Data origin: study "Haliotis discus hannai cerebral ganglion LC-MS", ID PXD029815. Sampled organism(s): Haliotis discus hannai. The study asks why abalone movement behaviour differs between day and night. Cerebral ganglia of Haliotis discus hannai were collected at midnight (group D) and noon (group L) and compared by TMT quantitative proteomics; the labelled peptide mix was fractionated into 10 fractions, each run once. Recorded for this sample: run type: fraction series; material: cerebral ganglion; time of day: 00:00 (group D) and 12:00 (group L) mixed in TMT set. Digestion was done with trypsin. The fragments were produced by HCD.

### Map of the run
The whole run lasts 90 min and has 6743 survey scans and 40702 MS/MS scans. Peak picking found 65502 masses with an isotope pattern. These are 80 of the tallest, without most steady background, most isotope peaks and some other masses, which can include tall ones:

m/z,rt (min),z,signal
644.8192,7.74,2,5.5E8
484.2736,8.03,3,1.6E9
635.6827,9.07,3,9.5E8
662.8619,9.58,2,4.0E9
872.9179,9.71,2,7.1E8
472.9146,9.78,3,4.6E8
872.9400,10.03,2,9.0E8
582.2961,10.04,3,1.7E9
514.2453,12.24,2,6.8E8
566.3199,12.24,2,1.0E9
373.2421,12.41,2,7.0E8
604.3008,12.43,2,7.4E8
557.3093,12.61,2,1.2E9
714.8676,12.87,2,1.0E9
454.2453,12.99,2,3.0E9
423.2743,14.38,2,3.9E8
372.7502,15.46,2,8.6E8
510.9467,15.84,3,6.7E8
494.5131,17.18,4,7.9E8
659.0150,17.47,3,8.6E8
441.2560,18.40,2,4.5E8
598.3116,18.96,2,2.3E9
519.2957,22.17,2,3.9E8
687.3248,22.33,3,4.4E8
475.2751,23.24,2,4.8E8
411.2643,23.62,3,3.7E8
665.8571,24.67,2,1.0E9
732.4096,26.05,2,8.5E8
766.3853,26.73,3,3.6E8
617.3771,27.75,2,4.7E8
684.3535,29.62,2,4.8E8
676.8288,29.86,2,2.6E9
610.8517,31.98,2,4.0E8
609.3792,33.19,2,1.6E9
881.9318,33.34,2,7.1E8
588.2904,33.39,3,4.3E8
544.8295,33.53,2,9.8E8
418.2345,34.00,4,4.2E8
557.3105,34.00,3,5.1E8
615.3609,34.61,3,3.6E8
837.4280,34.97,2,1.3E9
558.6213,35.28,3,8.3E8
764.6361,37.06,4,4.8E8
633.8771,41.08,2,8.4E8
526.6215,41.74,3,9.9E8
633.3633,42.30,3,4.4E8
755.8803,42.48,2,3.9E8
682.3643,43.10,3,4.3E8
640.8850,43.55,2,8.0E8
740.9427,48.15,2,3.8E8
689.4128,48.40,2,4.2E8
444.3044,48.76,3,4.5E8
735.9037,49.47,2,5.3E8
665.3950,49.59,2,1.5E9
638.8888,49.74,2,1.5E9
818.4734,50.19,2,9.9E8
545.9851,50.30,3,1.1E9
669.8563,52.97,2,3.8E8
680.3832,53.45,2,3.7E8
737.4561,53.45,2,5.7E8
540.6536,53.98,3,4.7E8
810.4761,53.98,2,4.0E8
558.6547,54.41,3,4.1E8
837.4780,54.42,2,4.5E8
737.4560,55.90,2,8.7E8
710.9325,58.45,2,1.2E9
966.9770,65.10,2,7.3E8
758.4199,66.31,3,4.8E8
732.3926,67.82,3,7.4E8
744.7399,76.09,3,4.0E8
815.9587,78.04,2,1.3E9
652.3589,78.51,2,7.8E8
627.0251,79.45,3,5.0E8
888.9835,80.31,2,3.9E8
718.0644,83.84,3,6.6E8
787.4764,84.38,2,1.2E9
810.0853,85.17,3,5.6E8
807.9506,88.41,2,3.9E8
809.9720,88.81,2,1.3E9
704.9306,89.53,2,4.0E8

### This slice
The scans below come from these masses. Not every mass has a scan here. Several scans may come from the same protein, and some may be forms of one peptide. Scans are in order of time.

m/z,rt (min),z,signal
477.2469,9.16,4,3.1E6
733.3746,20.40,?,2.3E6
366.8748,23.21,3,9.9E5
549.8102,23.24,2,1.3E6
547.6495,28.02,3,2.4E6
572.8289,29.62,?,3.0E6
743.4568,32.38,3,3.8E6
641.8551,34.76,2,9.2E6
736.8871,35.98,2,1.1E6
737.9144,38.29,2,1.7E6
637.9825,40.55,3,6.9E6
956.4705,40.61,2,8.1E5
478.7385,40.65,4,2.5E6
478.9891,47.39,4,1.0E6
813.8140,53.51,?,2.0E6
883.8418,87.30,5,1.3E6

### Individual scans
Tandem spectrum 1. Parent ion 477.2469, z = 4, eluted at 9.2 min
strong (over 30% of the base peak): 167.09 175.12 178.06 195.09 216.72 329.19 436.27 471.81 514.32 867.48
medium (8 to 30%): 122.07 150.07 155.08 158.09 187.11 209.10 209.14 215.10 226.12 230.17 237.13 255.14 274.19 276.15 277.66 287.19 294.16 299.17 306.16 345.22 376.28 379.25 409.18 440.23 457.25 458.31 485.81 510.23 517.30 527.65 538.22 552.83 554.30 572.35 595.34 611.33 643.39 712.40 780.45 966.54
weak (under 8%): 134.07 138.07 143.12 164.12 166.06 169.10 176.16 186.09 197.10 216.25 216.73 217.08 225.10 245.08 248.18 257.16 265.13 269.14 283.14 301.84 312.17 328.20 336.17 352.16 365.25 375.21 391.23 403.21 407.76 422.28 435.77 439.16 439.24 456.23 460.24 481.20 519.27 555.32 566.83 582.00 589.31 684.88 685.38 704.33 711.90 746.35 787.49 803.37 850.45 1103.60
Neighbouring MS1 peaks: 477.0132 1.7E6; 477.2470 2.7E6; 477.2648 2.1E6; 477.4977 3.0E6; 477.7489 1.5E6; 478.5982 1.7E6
Peak identities: 195.09 b2, 175.12 y1, 867.48 y8, 167.09 a2, 538.22 b5, 345.22 y3, 643.39 y6, 572.35 y5, 294.16 b3, 458.31 y4, 306.16 internal PAH, 966.54 y9, 409.18 b4, 158.09 y1-NH3, 780.45 y7, 276.15 b3-H2O, 510.23 a5, 274.19 y2, 299.17 internal ANL, 257.16 y2-NH3, 685.38 y13++ M+1, 403.21 internal PPAH, 481.20 internal HVDE, 850.45 y8-NH3, 352.16 internal HVD, 589.31 internal PPAHVS, 328.20 y3-NH3, 803.37 b8, 1103.60 y10, 684.88 y13++, 555.32 y5-NH3
Top candidate: GHVDEPPAHVSHANLAVR (99%)
Protein: Hemocyanin type 2 (A0A7R6MNQ8, Haliotis discus)

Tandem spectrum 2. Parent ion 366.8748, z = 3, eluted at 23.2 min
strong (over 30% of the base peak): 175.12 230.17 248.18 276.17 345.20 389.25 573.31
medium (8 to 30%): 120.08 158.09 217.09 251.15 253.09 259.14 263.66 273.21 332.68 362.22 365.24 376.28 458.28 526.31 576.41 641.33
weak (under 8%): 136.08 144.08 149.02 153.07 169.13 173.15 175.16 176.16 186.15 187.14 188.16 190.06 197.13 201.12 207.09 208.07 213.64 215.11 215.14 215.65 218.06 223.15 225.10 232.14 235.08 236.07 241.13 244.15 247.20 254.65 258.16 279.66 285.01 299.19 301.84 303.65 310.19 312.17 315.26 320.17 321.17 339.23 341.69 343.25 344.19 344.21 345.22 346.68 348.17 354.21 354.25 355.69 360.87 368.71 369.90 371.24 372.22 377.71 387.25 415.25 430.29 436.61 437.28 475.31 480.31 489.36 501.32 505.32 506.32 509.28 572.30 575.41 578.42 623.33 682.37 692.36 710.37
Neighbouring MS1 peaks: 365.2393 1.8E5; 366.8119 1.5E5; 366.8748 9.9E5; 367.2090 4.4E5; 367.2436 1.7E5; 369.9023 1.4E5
Peak identities: 345.20 b1, 389.25 y3, 573.31 b3, 230.17 cleaved tag, 175.12 y1, 276.17 y2, 458.28 b2, 526.31 y4, 263.66 y4++, 259.14 y2-NH3, 158.09 y1-NH3, 251.15 internal HL, 253.09 internal N[+0.9840]H, 641.33 y5, 223.15 internal HL-CO, 371.24 y3-H2O, 355.69 b4++, 225.10 internal N[+0.9840]H-CO, 215.14 internal LT, 692.36 b4-H2O, 187.14 internal LT-CO, 360.87 parent-H2O+++, 321.17 y5++, 372.22 y3-NH3, 312.17 y5-H2O++, 368.71 y6-H2O++, 623.33 y5-H2O, 430.29 a2, 509.28 y4-NH3, 710.37 b4, 258.16 y2-H2O, 346.68 b4-H2O++, 197.13 internal LT-H2O, 682.37 a4, 254.65 y4-H2O++, 377.71 y6++
Top candidate: [+229.1629]-DIN[+0.9840]HLTR (99%)
Protein: Hemocyanin type 2 (A0A7R6MNQ8, Haliotis discus)

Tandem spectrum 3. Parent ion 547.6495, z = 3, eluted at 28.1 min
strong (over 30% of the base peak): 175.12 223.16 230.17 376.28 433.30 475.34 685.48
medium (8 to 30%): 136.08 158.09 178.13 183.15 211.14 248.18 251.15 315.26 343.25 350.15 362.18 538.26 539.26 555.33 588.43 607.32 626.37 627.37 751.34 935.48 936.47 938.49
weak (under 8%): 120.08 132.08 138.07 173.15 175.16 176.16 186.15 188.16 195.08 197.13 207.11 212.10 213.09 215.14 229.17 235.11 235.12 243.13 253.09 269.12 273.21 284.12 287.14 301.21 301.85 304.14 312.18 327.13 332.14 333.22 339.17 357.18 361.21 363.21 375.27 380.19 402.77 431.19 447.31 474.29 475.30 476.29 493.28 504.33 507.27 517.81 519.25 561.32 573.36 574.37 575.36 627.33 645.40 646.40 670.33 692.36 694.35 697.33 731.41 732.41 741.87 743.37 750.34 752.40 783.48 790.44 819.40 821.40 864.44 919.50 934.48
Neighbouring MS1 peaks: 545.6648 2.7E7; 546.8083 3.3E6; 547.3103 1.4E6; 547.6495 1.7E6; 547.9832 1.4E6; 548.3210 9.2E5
Peak identities: 230.17 cleaved tag, 376.28 y1, 475.34 y2, 685.48 y4, 223.16 a2, 251.15 b2, 362.18 b3-H2O, 588.43 y3, 607.32 b5, 350.15 internal PDH, 380.19 b3, 493.28 b4, 819.40 b7, 339.17 internal EIN-H2O, 327.13 internal NPD, 517.81 y7++, 357.18 internal EIN
Top candidate: HLEINPDHPIVK[+229.1629] (99%)
Protein: Heat shock protein 90 (D0V3X9, Haliotis discus)

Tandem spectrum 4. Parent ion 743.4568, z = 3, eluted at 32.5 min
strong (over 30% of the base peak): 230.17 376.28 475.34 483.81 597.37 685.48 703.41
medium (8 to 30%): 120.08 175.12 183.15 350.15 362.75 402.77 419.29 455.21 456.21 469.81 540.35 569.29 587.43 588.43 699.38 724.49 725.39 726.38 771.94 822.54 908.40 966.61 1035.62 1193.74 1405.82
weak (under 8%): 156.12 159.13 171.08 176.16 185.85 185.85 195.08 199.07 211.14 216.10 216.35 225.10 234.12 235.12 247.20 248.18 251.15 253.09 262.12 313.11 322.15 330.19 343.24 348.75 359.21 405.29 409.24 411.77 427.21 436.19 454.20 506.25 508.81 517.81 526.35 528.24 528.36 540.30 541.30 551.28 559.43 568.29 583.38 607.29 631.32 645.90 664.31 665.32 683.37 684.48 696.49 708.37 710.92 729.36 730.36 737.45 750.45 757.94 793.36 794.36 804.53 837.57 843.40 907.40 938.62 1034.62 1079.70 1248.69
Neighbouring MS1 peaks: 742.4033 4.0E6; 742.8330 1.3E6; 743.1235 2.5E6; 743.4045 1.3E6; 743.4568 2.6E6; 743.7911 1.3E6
Peak identities: 685.48 y4, 475.34 y2, 376.28 y1, 597.37 b6++, 483.81 b4++, 703.41 b8++, 230.17 cleaved tag, 588.43 y3, 966.61 b4, 587.43 b1, 362.75 b2++, 1193.74 b6, 540.35 b5++, 419.29 b3++, 1035.62 y7 M+1, 822.54 y5, 1405.82 b8, 771.94 b9++, 183.15 internal PI-CO, 350.15 internal PDH, 724.49 b2, 211.14 internal PI, 1034.62 y7, 343.24 y4++, 1079.70 b5, 645.90 b7++, 837.57 b3, 235.12 internal HP, 411.77 y5++, 225.10 internal DH-CO, 517.81 y7++, 737.45 parent-NH3+++, 251.15 internal HL, 696.49 a2, 508.81 y7-H2O++, 559.43 a1, 938.62 a4, 253.09 internal DH
Top candidate: [+229.1629]-K[+229.1629]HLEINPDHPIVK[+229.1629] isolated at M+1 (99%)
Protein: Heat shock protein 90 (D0V3X9, Haliotis discus)

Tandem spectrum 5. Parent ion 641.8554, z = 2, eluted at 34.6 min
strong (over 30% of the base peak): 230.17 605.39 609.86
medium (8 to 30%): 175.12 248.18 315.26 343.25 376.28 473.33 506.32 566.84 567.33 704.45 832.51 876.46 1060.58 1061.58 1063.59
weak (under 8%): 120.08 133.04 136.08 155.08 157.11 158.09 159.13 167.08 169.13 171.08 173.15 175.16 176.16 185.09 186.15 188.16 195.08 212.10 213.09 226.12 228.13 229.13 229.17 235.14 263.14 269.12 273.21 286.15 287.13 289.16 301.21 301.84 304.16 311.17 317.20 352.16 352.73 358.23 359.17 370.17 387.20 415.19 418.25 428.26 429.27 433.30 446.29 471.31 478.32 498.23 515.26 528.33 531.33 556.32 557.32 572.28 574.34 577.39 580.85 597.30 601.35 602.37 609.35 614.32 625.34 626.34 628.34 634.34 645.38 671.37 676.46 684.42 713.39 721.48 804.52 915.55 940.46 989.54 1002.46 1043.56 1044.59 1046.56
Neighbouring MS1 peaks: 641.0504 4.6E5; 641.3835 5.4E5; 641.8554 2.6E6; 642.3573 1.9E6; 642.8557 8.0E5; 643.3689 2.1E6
Peak identities: 609.86 parent-CH4SO++, 230.17 cleaved tag, 605.39 b3, 175.12 y1, 343.25 b1, 704.45 b4, 506.32 b2, 876.46 y7-CH4SO, 315.26 a1, 832.51 b5, 158.09 y1-NH3, 577.39 a3, 713.39 y6-CH4SO, 304.16 y2, 478.32 a2, 676.46 a4, 804.52 a5, 614.32 y5-CH4SO, 136.08 imm(Y), 287.13 y2-NH3, 286.15 y2-H2O, 915.55 b6-CH4SO, 387.20 y3-CH4SO, 515.26 y4-CH4SO, 940.46 y7, 157.11 y1-H2O, 1044.59 b7-CH4SO
Top candidate: [+229.1629]-LYVVQM[+15.9949]ER (99%)
Protein: Hemocyanin type 2 (A0A7R6MNQ8, Haliotis discus)

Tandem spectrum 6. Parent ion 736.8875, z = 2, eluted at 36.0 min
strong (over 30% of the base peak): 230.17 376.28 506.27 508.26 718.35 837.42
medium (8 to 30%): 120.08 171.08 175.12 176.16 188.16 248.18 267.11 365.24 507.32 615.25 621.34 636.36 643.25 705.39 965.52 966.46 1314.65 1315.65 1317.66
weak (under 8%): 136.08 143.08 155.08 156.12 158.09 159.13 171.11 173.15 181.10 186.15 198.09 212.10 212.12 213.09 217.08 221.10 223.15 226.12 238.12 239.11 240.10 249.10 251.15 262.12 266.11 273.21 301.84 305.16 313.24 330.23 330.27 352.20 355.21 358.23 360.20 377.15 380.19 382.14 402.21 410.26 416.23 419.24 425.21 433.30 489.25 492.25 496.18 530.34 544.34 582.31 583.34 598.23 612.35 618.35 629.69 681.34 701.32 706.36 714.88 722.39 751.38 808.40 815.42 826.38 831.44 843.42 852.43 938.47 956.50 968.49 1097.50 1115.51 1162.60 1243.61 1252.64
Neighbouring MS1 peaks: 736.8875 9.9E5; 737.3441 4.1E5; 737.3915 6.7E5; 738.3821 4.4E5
Peak identities: 508.26 b2, 230.17 cleaved tag, 837.42 b5, 376.28 y1, 365.24 a1, 636.36 y3, 507.32 y2, 966.46 b6, 965.52 y6, 621.34 b3, 1097.50 b7, 852.43 y5, 722.39 b4, 136.08 imm(Y), 751.38 y4, 618.35 y3-H2O, 938.47 a6
Top candidate: [+229.1629]-YDITDEMK[+229.1629] (99%)
Protein: Hemocyanin type 2 (A0A7R6MNQ8, Haliotis discus)

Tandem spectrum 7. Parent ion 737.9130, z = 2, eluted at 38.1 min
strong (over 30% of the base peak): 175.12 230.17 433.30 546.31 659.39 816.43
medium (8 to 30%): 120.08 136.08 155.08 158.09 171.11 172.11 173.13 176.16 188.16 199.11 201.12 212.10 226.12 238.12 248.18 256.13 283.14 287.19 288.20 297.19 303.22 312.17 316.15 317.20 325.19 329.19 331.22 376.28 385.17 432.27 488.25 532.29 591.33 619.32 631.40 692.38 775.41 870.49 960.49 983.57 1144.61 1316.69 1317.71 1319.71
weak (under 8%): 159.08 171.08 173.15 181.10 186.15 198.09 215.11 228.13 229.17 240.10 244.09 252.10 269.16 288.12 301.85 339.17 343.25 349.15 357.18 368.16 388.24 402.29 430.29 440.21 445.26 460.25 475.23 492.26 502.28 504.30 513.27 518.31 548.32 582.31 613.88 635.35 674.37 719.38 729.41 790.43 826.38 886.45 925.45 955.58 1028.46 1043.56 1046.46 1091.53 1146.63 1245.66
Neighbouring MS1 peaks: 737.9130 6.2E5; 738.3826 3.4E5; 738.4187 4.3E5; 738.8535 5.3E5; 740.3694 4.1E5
Peak identities: 230.17 cleaved tag, 546.31 b3, 816.43 y8, 175.12 y1, 659.39 b4, 331.22 b1, 312.17 y3-NH3, 631.40 a4, 136.08 imm(Y), 329.19 y3, 870.49 b7, 158.09 y1-NH3, 303.22 a1, 212.10 internal PGG, 325.19 internal NIP, 983.57 b8, 488.25 internal PGGIY, 1144.61 y11, 432.27 b2, 518.31 a3, 719.38 y7, 492.26 y4, 1043.56 y10, 1146.63 b9, 475.23 y4-NH3, 215.11 y2-NH3, 955.58 a8, 228.13 internal GGI
Top candidate: [+229.1629]-TTNIPGGIYPGR (99%)
Protein: Galectin (A3FKF6, Haliotis discus)

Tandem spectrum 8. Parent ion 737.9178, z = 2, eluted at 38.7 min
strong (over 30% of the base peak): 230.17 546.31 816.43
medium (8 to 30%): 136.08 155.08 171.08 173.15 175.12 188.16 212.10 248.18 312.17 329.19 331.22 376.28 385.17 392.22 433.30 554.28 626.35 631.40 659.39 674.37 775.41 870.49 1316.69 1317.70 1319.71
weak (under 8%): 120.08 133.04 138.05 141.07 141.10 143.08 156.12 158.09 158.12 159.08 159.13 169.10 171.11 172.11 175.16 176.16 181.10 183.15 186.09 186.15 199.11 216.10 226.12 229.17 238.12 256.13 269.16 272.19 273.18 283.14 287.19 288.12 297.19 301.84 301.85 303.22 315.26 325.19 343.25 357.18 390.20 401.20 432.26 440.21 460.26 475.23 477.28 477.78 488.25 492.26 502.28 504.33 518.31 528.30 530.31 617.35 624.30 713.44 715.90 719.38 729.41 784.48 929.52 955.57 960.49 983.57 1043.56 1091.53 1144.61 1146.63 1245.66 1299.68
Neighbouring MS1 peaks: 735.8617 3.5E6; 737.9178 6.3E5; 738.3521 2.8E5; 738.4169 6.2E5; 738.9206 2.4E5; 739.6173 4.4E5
The same precursor as scan 7. The peaks in common include scan 7's b9, y1, y3, y4, y7, y8, y10 and y11.
Peak identities: 230.17 cleaved tag, 546.31 b3, 816.43 y8, 659.39 b4, 175.12 y1, 312.17 y3-NH3, 329.19 y3, 631.40 a4, 870.49 b7, 136.08 imm(Y), 331.22 b1, 212.10 internal PGG, 518.31 a3, 983.57 b8, 1043.56 y10, 158.09 y1-NH3, 488.25 internal PGGIY, 303.22 a1, 432.26 b2, 1144.61 y11, 325.19 internal NIP, 475.23 y4-NH3, 1146.63 b9, 528.30 b3-H2O, 929.52 y9, 955.57 a8, 492.26 y4, 719.38 y7
Top candidate: [+229.1629]-TTNIPGGIYPGR (99%)
Protein: Galectin (A3FKF6, Haliotis discus)

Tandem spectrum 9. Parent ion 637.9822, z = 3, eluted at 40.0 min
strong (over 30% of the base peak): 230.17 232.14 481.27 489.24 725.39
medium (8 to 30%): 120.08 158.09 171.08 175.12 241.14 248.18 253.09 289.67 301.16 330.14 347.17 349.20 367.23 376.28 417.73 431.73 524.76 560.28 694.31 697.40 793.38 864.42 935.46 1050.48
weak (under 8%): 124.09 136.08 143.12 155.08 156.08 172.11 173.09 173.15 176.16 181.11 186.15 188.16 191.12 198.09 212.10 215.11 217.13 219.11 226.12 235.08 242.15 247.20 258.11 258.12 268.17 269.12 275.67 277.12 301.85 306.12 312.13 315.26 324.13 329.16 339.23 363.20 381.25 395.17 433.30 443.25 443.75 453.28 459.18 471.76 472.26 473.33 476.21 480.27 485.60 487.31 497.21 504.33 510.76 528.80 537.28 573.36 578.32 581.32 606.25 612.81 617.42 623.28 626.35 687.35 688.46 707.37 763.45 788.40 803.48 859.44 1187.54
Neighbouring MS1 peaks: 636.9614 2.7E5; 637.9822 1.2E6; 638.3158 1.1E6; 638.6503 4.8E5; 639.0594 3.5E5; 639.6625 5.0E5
Peak identities: 232.14 y2, 481.27 b2, 489.24 b6++, 230.17 cleaved tag, 725.39 b4, 367.23 b1, 253.09 internal HD, 524.76 b7++, 241.14 b2++, 347.17 y3, 175.12 y1, 697.40 a4, 694.31 y6, 120.08 imm(F), 560.28 b8++, 935.46 y9, 1050.48 y10, 864.42 y8, 289.67 b3++, 793.38 y7, 158.09 y1-NH3, 330.14 y3-NH3, 431.73 b5++, 324.13 internal HDA, 578.32 b3, 215.11 y2-NH3, 329.16 y3-H2O, 497.21 internal PFHD, 623.28 y5, 453.28 a2, 339.23 a1, 1187.54 y11, 395.17 internal HDAA, 258.11 internal DAA, 476.21 y4, 242.15 internal AAV, 191.12 internal AF-CO, 363.20 b4++, 219.11 internal AF, 459.18 y4-NH3, 606.25 y5-NH3, 277.12 internal FE, 212.10 internal NP
Top candidate: [+229.1629]-HNPFHDAAVAFEN[+0.9840]GR (99%)
Protein: Hemocyanin type 2 (A0A7R6MNQ8, Haliotis discus)

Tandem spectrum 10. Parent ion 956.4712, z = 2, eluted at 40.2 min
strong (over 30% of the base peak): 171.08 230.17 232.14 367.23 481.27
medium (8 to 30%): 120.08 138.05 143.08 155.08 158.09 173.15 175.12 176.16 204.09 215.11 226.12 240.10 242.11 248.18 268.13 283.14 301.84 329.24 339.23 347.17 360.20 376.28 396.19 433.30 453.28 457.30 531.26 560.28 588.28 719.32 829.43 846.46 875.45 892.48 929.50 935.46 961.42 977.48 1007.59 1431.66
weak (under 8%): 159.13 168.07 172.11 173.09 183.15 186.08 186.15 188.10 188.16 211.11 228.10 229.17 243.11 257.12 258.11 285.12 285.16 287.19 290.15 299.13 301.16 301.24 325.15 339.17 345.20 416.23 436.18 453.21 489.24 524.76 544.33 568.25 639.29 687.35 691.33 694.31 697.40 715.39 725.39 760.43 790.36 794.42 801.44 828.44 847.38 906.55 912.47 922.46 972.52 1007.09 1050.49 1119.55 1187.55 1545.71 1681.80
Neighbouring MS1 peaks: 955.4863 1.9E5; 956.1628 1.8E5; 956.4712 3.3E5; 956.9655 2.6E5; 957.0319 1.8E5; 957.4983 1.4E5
The same neutral mass as scan 9, in a different charge state and at about the same time. Recurring here: that scan's b8++, y1, y2, y3, y6, y9, y10 and y11.
Peak identities: 230.17 cleaved tag, 232.14 y2, 481.27 b2, 367.23 b1, 347.17 y3, 175.12 y1, 935.46 y9, 453.28 a2, 1431.66 y13, 158.09 y1-NH3, 339.23 a1, 560.28 b8++, 977.48 b6, 215.11 y2-NH3, 120.08 imm(F), 1050.49 y10, 524.76 b7++, 639.29 internal PFHDAA, 258.11 internal DAA, 725.39 b4, 697.40 a4, 1187.55 y11, 694.31 y6, 1119.55 b8, 1545.71 y14, 568.25 internal PFHDA
Top candidate: [+229.1629]-HNPFHDAAVAFEN[+0.9840]GR (99%)
Protein: Hemocyanin type 2 (A0A7R6MNQ8, Haliotis discus)

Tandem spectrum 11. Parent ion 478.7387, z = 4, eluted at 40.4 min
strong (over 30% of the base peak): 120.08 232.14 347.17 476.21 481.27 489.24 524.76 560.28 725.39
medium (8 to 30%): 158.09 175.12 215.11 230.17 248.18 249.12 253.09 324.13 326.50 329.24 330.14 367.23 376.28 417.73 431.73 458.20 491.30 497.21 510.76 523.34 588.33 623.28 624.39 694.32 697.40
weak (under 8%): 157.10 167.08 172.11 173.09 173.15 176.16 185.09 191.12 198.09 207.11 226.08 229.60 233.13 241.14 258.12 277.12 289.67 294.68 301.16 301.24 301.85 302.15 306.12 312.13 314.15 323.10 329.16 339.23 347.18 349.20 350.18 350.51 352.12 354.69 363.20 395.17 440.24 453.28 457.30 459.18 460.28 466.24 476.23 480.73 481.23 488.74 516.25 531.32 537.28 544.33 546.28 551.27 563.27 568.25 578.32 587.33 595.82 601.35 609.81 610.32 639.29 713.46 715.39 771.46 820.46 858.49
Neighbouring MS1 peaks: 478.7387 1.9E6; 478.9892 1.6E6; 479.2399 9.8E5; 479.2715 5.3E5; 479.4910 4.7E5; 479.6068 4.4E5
Same neutral mass as scan 9, in a different charge state and at about the same time. Shared peaks include that scan's b7++, b8++, y1, y2, y3, y4, y5 and y6.
Peak identities: 489.24 b6++, 232.14 y2, 120.08 imm(F), 524.76 b7++, 560.28 b8++, 347.17 y3, 476.21 y4, 725.39 b4, 481.27 b2, 230.17 cleaved tag, 431.73 b5++, 253.09 internal HD, 623.28 y5, 458.20 y4-H2O, 175.12 y1, 367.23 b1, 158.09 y1-NH3, 330.14 y3-NH3, 326.50 b6+++, 249.12 internal FE-CO, 697.40 a4, 215.11 y2-NH3, 694.32 y6, 497.21 internal PFHD, 324.13 internal HDA, 395.17 internal HDAA, 289.67 b3++, 241.14 b2++, 363.20 b4++, 610.32 b9++ M+1, 609.81 b9++, 578.32 b3, 339.23 a1, 329.16 y3-H2O, 453.28 a2, 459.18 y4-NH3, 551.27 b8-H2O++, 277.12 internal FE, 229.60 y4-H2O++, 568.25 internal PFHDA, 639.29 internal PFHDAA, 481.23 b6-NH3++ M+1, 350.51 b7+++ M+1, 480.73 b6-NH3++, 354.69 b4-NH3++, 350.18 b7+++
Top candidate: [+229.1629]-HNPFHDAAVAFEN[+0.9840]GR (99%)
Protein: Hemocyanin type 2 (A0A7R6MNQ8, Haliotis discus)

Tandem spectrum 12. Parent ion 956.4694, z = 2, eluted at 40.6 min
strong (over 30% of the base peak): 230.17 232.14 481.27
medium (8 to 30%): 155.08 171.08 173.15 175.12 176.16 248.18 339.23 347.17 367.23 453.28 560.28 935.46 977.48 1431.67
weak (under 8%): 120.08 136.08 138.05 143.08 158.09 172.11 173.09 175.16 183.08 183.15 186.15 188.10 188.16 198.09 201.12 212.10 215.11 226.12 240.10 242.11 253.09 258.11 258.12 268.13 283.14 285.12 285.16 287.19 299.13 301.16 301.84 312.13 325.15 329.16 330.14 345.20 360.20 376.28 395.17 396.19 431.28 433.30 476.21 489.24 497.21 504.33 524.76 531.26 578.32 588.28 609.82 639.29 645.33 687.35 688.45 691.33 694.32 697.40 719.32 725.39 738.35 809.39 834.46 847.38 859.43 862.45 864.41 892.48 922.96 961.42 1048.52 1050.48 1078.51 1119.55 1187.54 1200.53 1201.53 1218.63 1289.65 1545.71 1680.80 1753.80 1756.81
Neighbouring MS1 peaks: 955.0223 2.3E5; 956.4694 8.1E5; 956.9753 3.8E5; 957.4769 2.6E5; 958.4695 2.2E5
The same neutral mass as scan 9, in a different charge state. Shared peaks include that scan's y2, y3, y4, y6, y8, y9, y10 and y11.
Peak identities: 232.14 y2, 230.17 cleaved tag, 481.27 b2, 367.23 b1, 935.46 y9, 347.17 y3, 339.23 a1, 175.12 y1, 453.28 a2, 977.48 b6, 1431.67 y13, 560.28 b8++, 524.76 b7++, 697.40 a4, 215.11 y2-NH3, 143.08 internal AA, 158.09 y1-NH3, 725.39 b4, 120.08 imm(F), 330.14 y3-NH3, 1680.80 b13, 639.29 internal PFHDAA, 1050.48 y10, 1187.54 y11, 1119.55 b8, 329.16 y3-H2O, 694.32 y6, 1048.52 b7, 862.45 b5, 834.46 a5, 578.32 b3, 497.21 internal PFHD, 212.10 internal NP, 1545.71 y14, 1218.63 b9, 253.09 internal HD, 645.33 b10++, 258.11 internal DAA, 476.21 y4, 864.41 y8, 1289.65 b10, 395.17 internal HDAA, 609.82 b9++
Top candidate: [+229.1629]-HNPFHDAAVAFEN[+0.9840]GR (99%)
Protein: Hemocyanin type 2 (A0A7R6MNQ8, Haliotis discus)

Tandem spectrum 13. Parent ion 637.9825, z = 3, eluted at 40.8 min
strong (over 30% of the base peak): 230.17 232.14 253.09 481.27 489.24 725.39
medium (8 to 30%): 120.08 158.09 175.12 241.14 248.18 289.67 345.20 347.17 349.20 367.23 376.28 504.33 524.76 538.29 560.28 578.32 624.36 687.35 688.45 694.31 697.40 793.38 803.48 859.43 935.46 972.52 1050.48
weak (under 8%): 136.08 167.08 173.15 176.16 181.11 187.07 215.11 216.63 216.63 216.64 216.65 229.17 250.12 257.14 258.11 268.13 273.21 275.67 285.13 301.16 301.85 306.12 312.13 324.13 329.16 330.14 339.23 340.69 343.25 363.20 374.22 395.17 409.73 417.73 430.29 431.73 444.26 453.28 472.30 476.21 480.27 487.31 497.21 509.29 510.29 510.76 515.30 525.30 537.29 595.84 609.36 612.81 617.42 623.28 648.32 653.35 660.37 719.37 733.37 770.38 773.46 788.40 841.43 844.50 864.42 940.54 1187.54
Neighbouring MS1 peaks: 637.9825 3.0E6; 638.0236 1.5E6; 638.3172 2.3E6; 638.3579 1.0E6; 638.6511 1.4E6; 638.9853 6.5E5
Same neutral mass as scan 11, in a different charge state and at about the same time. The peaks in common include that scan's b7++, b8++, y1, y2, y3, y4, y5 and y6.
Peak identities: 232.14 y2, 481.27 b2, 230.17 cleaved tag, 489.24 b6++, 725.39 b4, 253.09 internal HD, 347.17 y3, 241.14 b2++, 367.23 b1, 524.76 b7++, 697.40 a4, 935.46 y9, 694.31 y6, 560.28 b8++, 175.12 y1, 120.08 imm(F), 289.67 b3++, 793.38 y7, 578.32 b3, 1050.48 y10, 158.09 y1-NH3, 330.14 y3-NH3, 864.42 y8, 623.28 y5, 431.73 b5++, 324.13 internal HDA, 215.11 y2-NH3, 453.28 a2, 497.21 internal PFHD, 339.23 a1, 329.16 y3-H2O, 395.17 internal HDAA, 1187.54 y11, 285.13 internal FH, 363.20 b4++, 476.21 y4, 257.14 internal FH-CO, 187.07 internal DA, 258.11 internal DAA
Top candidate: [+229.1629]-HNPFHDAAVAFEN[+0.9840]GR (99%)
Protein: Hemocyanin type 2 (A0A7R6MNQ8, Haliotis discus)

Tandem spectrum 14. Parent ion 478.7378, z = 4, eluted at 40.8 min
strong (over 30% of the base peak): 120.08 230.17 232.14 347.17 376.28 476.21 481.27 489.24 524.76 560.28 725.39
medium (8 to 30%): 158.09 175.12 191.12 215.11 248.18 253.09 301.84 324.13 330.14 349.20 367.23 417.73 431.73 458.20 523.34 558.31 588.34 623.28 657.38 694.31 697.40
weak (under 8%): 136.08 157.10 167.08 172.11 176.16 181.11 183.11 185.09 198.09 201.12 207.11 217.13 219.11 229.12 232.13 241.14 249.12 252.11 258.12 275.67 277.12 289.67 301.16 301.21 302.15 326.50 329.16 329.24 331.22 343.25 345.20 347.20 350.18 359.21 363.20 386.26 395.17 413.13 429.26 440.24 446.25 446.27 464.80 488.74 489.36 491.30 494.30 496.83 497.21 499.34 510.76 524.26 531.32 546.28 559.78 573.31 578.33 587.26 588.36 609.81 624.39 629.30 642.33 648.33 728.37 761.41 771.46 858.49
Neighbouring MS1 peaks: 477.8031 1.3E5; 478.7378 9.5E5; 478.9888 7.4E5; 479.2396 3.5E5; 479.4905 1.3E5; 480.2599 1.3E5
The same neutral mass as scan 12, at another charge and at about the same time. Recurring here: that scan's b7++, b8++, b9++, y1, y2, y3, y4 and y6.
Peak identities: 232.14 y2, 489.24 b6++, 120.08 imm(F), 524.76 b7++, 560.28 b8++, 347.17 y3, 476.21 y4, 230.17 cleaved tag, 725.39 b4, 481.27 b2, 175.12 y1, 253.09 internal HD, 623.28 y5, 367.23 b1, 697.40 a4, 158.09 y1-NH3, 431.73 b5++, 458.20 y4-H2O, 215.11 y2-NH3, 330.14 y3-NH3, 694.31 y6, 191.12 internal AF-CO, 324.13 internal HDA, 326.50 b6+++, 249.12 internal FE-CO, 241.14 b2++, 395.17 internal HDAA, 497.21 internal PFHD, 578.33 b3, 289.67 b3++, 277.12 internal FE, 329.16 y3-H2O, 363.20 b4++, 232.13 b2-H2O++, 350.18 b7+++, 609.81 b9++, 219.11 internal AF
Top candidate: [+229.1629]-HNPFHDAAVAFEN[+0.9840]GR (99%)
Protein: Hemocyanin type 2 (A0A7R6MNQ8, Haliotis discus)

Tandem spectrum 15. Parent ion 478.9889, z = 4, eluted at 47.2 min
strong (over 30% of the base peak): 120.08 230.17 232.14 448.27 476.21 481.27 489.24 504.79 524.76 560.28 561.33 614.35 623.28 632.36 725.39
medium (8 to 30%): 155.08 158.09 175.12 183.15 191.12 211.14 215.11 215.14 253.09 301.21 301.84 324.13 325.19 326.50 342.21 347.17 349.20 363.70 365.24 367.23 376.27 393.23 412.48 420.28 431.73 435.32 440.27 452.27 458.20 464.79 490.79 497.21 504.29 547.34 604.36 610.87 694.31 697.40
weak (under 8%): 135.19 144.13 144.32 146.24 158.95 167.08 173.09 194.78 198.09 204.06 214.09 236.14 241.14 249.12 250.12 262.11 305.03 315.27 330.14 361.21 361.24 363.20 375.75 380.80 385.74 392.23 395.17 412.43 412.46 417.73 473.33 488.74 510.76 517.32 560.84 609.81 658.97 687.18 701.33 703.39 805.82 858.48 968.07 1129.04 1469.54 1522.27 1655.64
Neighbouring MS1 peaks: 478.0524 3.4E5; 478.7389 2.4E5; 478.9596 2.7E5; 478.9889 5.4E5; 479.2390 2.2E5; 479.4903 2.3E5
Peak identities: 232.14 y2, 120.08 imm(F), 489.24 b6++, 230.17 cleaved tag, 524.76 b7++, 725.39 b4, 481.27 b2, 476.21 y4, 560.28 b8++, 623.28 y5, 347.17 y3, 367.23 b1, 458.20 y4-H2O, 175.12 y1, 158.09 y1-NH3, 694.31 y6, 431.73 b5++, 697.40 a4, 326.50 b6+++, 324.13 internal HDA, 497.21 internal PFHD, 363.70 b4++ M+1, 215.11 y2-NH3, 241.14 b2++, 330.14 y3-NH3, 395.17 internal HDAA, 609.81 b9++, 363.20 b4++
Top candidate: [+229.1629]-HNPFHDAAVAFEN[+0.9840]GR isolated at M+1 (90%)
Protein: Hemocyanin type 2 (A0A7R6MNQ8, Haliotis discus)

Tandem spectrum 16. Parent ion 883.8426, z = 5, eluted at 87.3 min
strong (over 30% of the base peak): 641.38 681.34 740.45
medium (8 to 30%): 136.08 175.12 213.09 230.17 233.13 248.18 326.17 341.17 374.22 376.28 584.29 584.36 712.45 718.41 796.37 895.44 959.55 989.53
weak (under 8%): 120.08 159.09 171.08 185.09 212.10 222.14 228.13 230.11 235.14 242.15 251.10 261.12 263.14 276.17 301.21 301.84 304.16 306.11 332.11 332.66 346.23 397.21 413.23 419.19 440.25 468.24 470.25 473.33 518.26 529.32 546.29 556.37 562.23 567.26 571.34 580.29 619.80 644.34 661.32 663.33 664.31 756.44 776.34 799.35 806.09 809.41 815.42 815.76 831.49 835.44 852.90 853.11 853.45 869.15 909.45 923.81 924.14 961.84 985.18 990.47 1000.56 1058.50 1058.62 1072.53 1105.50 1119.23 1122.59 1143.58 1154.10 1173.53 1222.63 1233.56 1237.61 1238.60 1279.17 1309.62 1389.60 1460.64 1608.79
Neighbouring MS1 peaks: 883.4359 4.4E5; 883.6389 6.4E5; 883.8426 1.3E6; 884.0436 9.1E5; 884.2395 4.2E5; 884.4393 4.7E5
Peak identities: 641.38 b5, 740.45 b6, 136.08 imm(Y), 230.17 cleaved tag, 712.45 a6, 376.28 y1, 374.22 b2, 584.36 b4, 326.17 internal DPI, 159.09 imm(W), 556.37 a4, 1000.56 b8, 242.15 internal GLA, 346.23 a2, 562.23 internal PYWD
Top candidate: [+229.1629]-GSPIGVPYWDWTQPMAHLPGLADNETYQDPISGESK[+229.1629] (60%)
Protein: Hemocyanin type 2 (A0A7R6MNQ8, Haliotis discus), if the peptide is right

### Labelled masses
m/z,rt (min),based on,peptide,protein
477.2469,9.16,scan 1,GHVDEPPAHVSHANLAVR,Hemocyanin type 2 (A0A7R6MNQ8)
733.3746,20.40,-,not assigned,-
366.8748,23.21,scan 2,[+229.1629]-DIN[+0.9840]HLTR,Hemocyanin type 2 (A0A7R6MNQ8)
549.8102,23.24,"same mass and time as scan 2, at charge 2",[+229.1629]-DIN[+0.9840]HLTR,Hemocyanin type 2 (A0A7R6MNQ8)
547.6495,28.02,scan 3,HLEINPDHPIVK[+229.1629],Heat shock protein 90 (D0V3X9)
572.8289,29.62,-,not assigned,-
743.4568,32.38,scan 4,[+229.1629]-K[+229.1629]HLEINPDHPIVK[+229.1629] isolated at M+1,Heat shock protein 90 (D0V3X9)
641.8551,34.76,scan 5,[+229.1629]-LYVVQM[+15.9949]ER,Hemocyanin type 2 (A0A7R6MNQ8)
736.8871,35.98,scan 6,[+229.1629]-YDITDEMK[+229.1629],Hemocyanin type 2 (A0A7R6MNQ8)
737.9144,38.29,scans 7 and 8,[+229.1629]-TTNIPGGIYPGR,Galectin (A3FKF6)
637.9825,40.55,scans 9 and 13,[+229.1629]-HNPFHDAAVAFEN[+0.9840]GR,Hemocyanin type 2 (A0A7R6MNQ8)
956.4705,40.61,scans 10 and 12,[+229.1629]-HNPFHDAAVAFEN[+0.9840]GR,Hemocyanin type 2 (A0A7R6MNQ8)
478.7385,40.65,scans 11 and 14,[+229.1629]-HNPFHDAAVAFEN[+0.9840]GR,Hemocyanin type 2 (A0A7R6MNQ8)
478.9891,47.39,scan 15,[+229.1629]-HNPFHDAAVAFEN[+0.9840]GR isolated at M+1,Hemocyanin type 2 (A0A7R6MNQ8)
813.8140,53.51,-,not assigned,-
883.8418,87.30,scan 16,[+229.1629]-GSPIGVPYWDWTQPMAHLPGLADNETYQDPISGESK[+229.1629] (uncertain),"Hemocyanin type 2 (A0A7R6MNQ8), if the peptide is right"

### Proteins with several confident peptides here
- Scans 1, 2, 5, 6, 9, 10, 11, 12, 13, 14 and 15: 5 peptides of Hemocyanin type 2 (A0A7R6MNQ8, Haliotis discus). These scans cover residues 50-57, 387-404, 406-412, 521-535 and 756-763 of its 3426 residues. Scan 16 may belong here too.
- Scans 3 and 4: 2 peptides of Heat shock protein 90 (D0V3X9, Haliotis discus). These scans cover residues 627-639 of its 728 residues.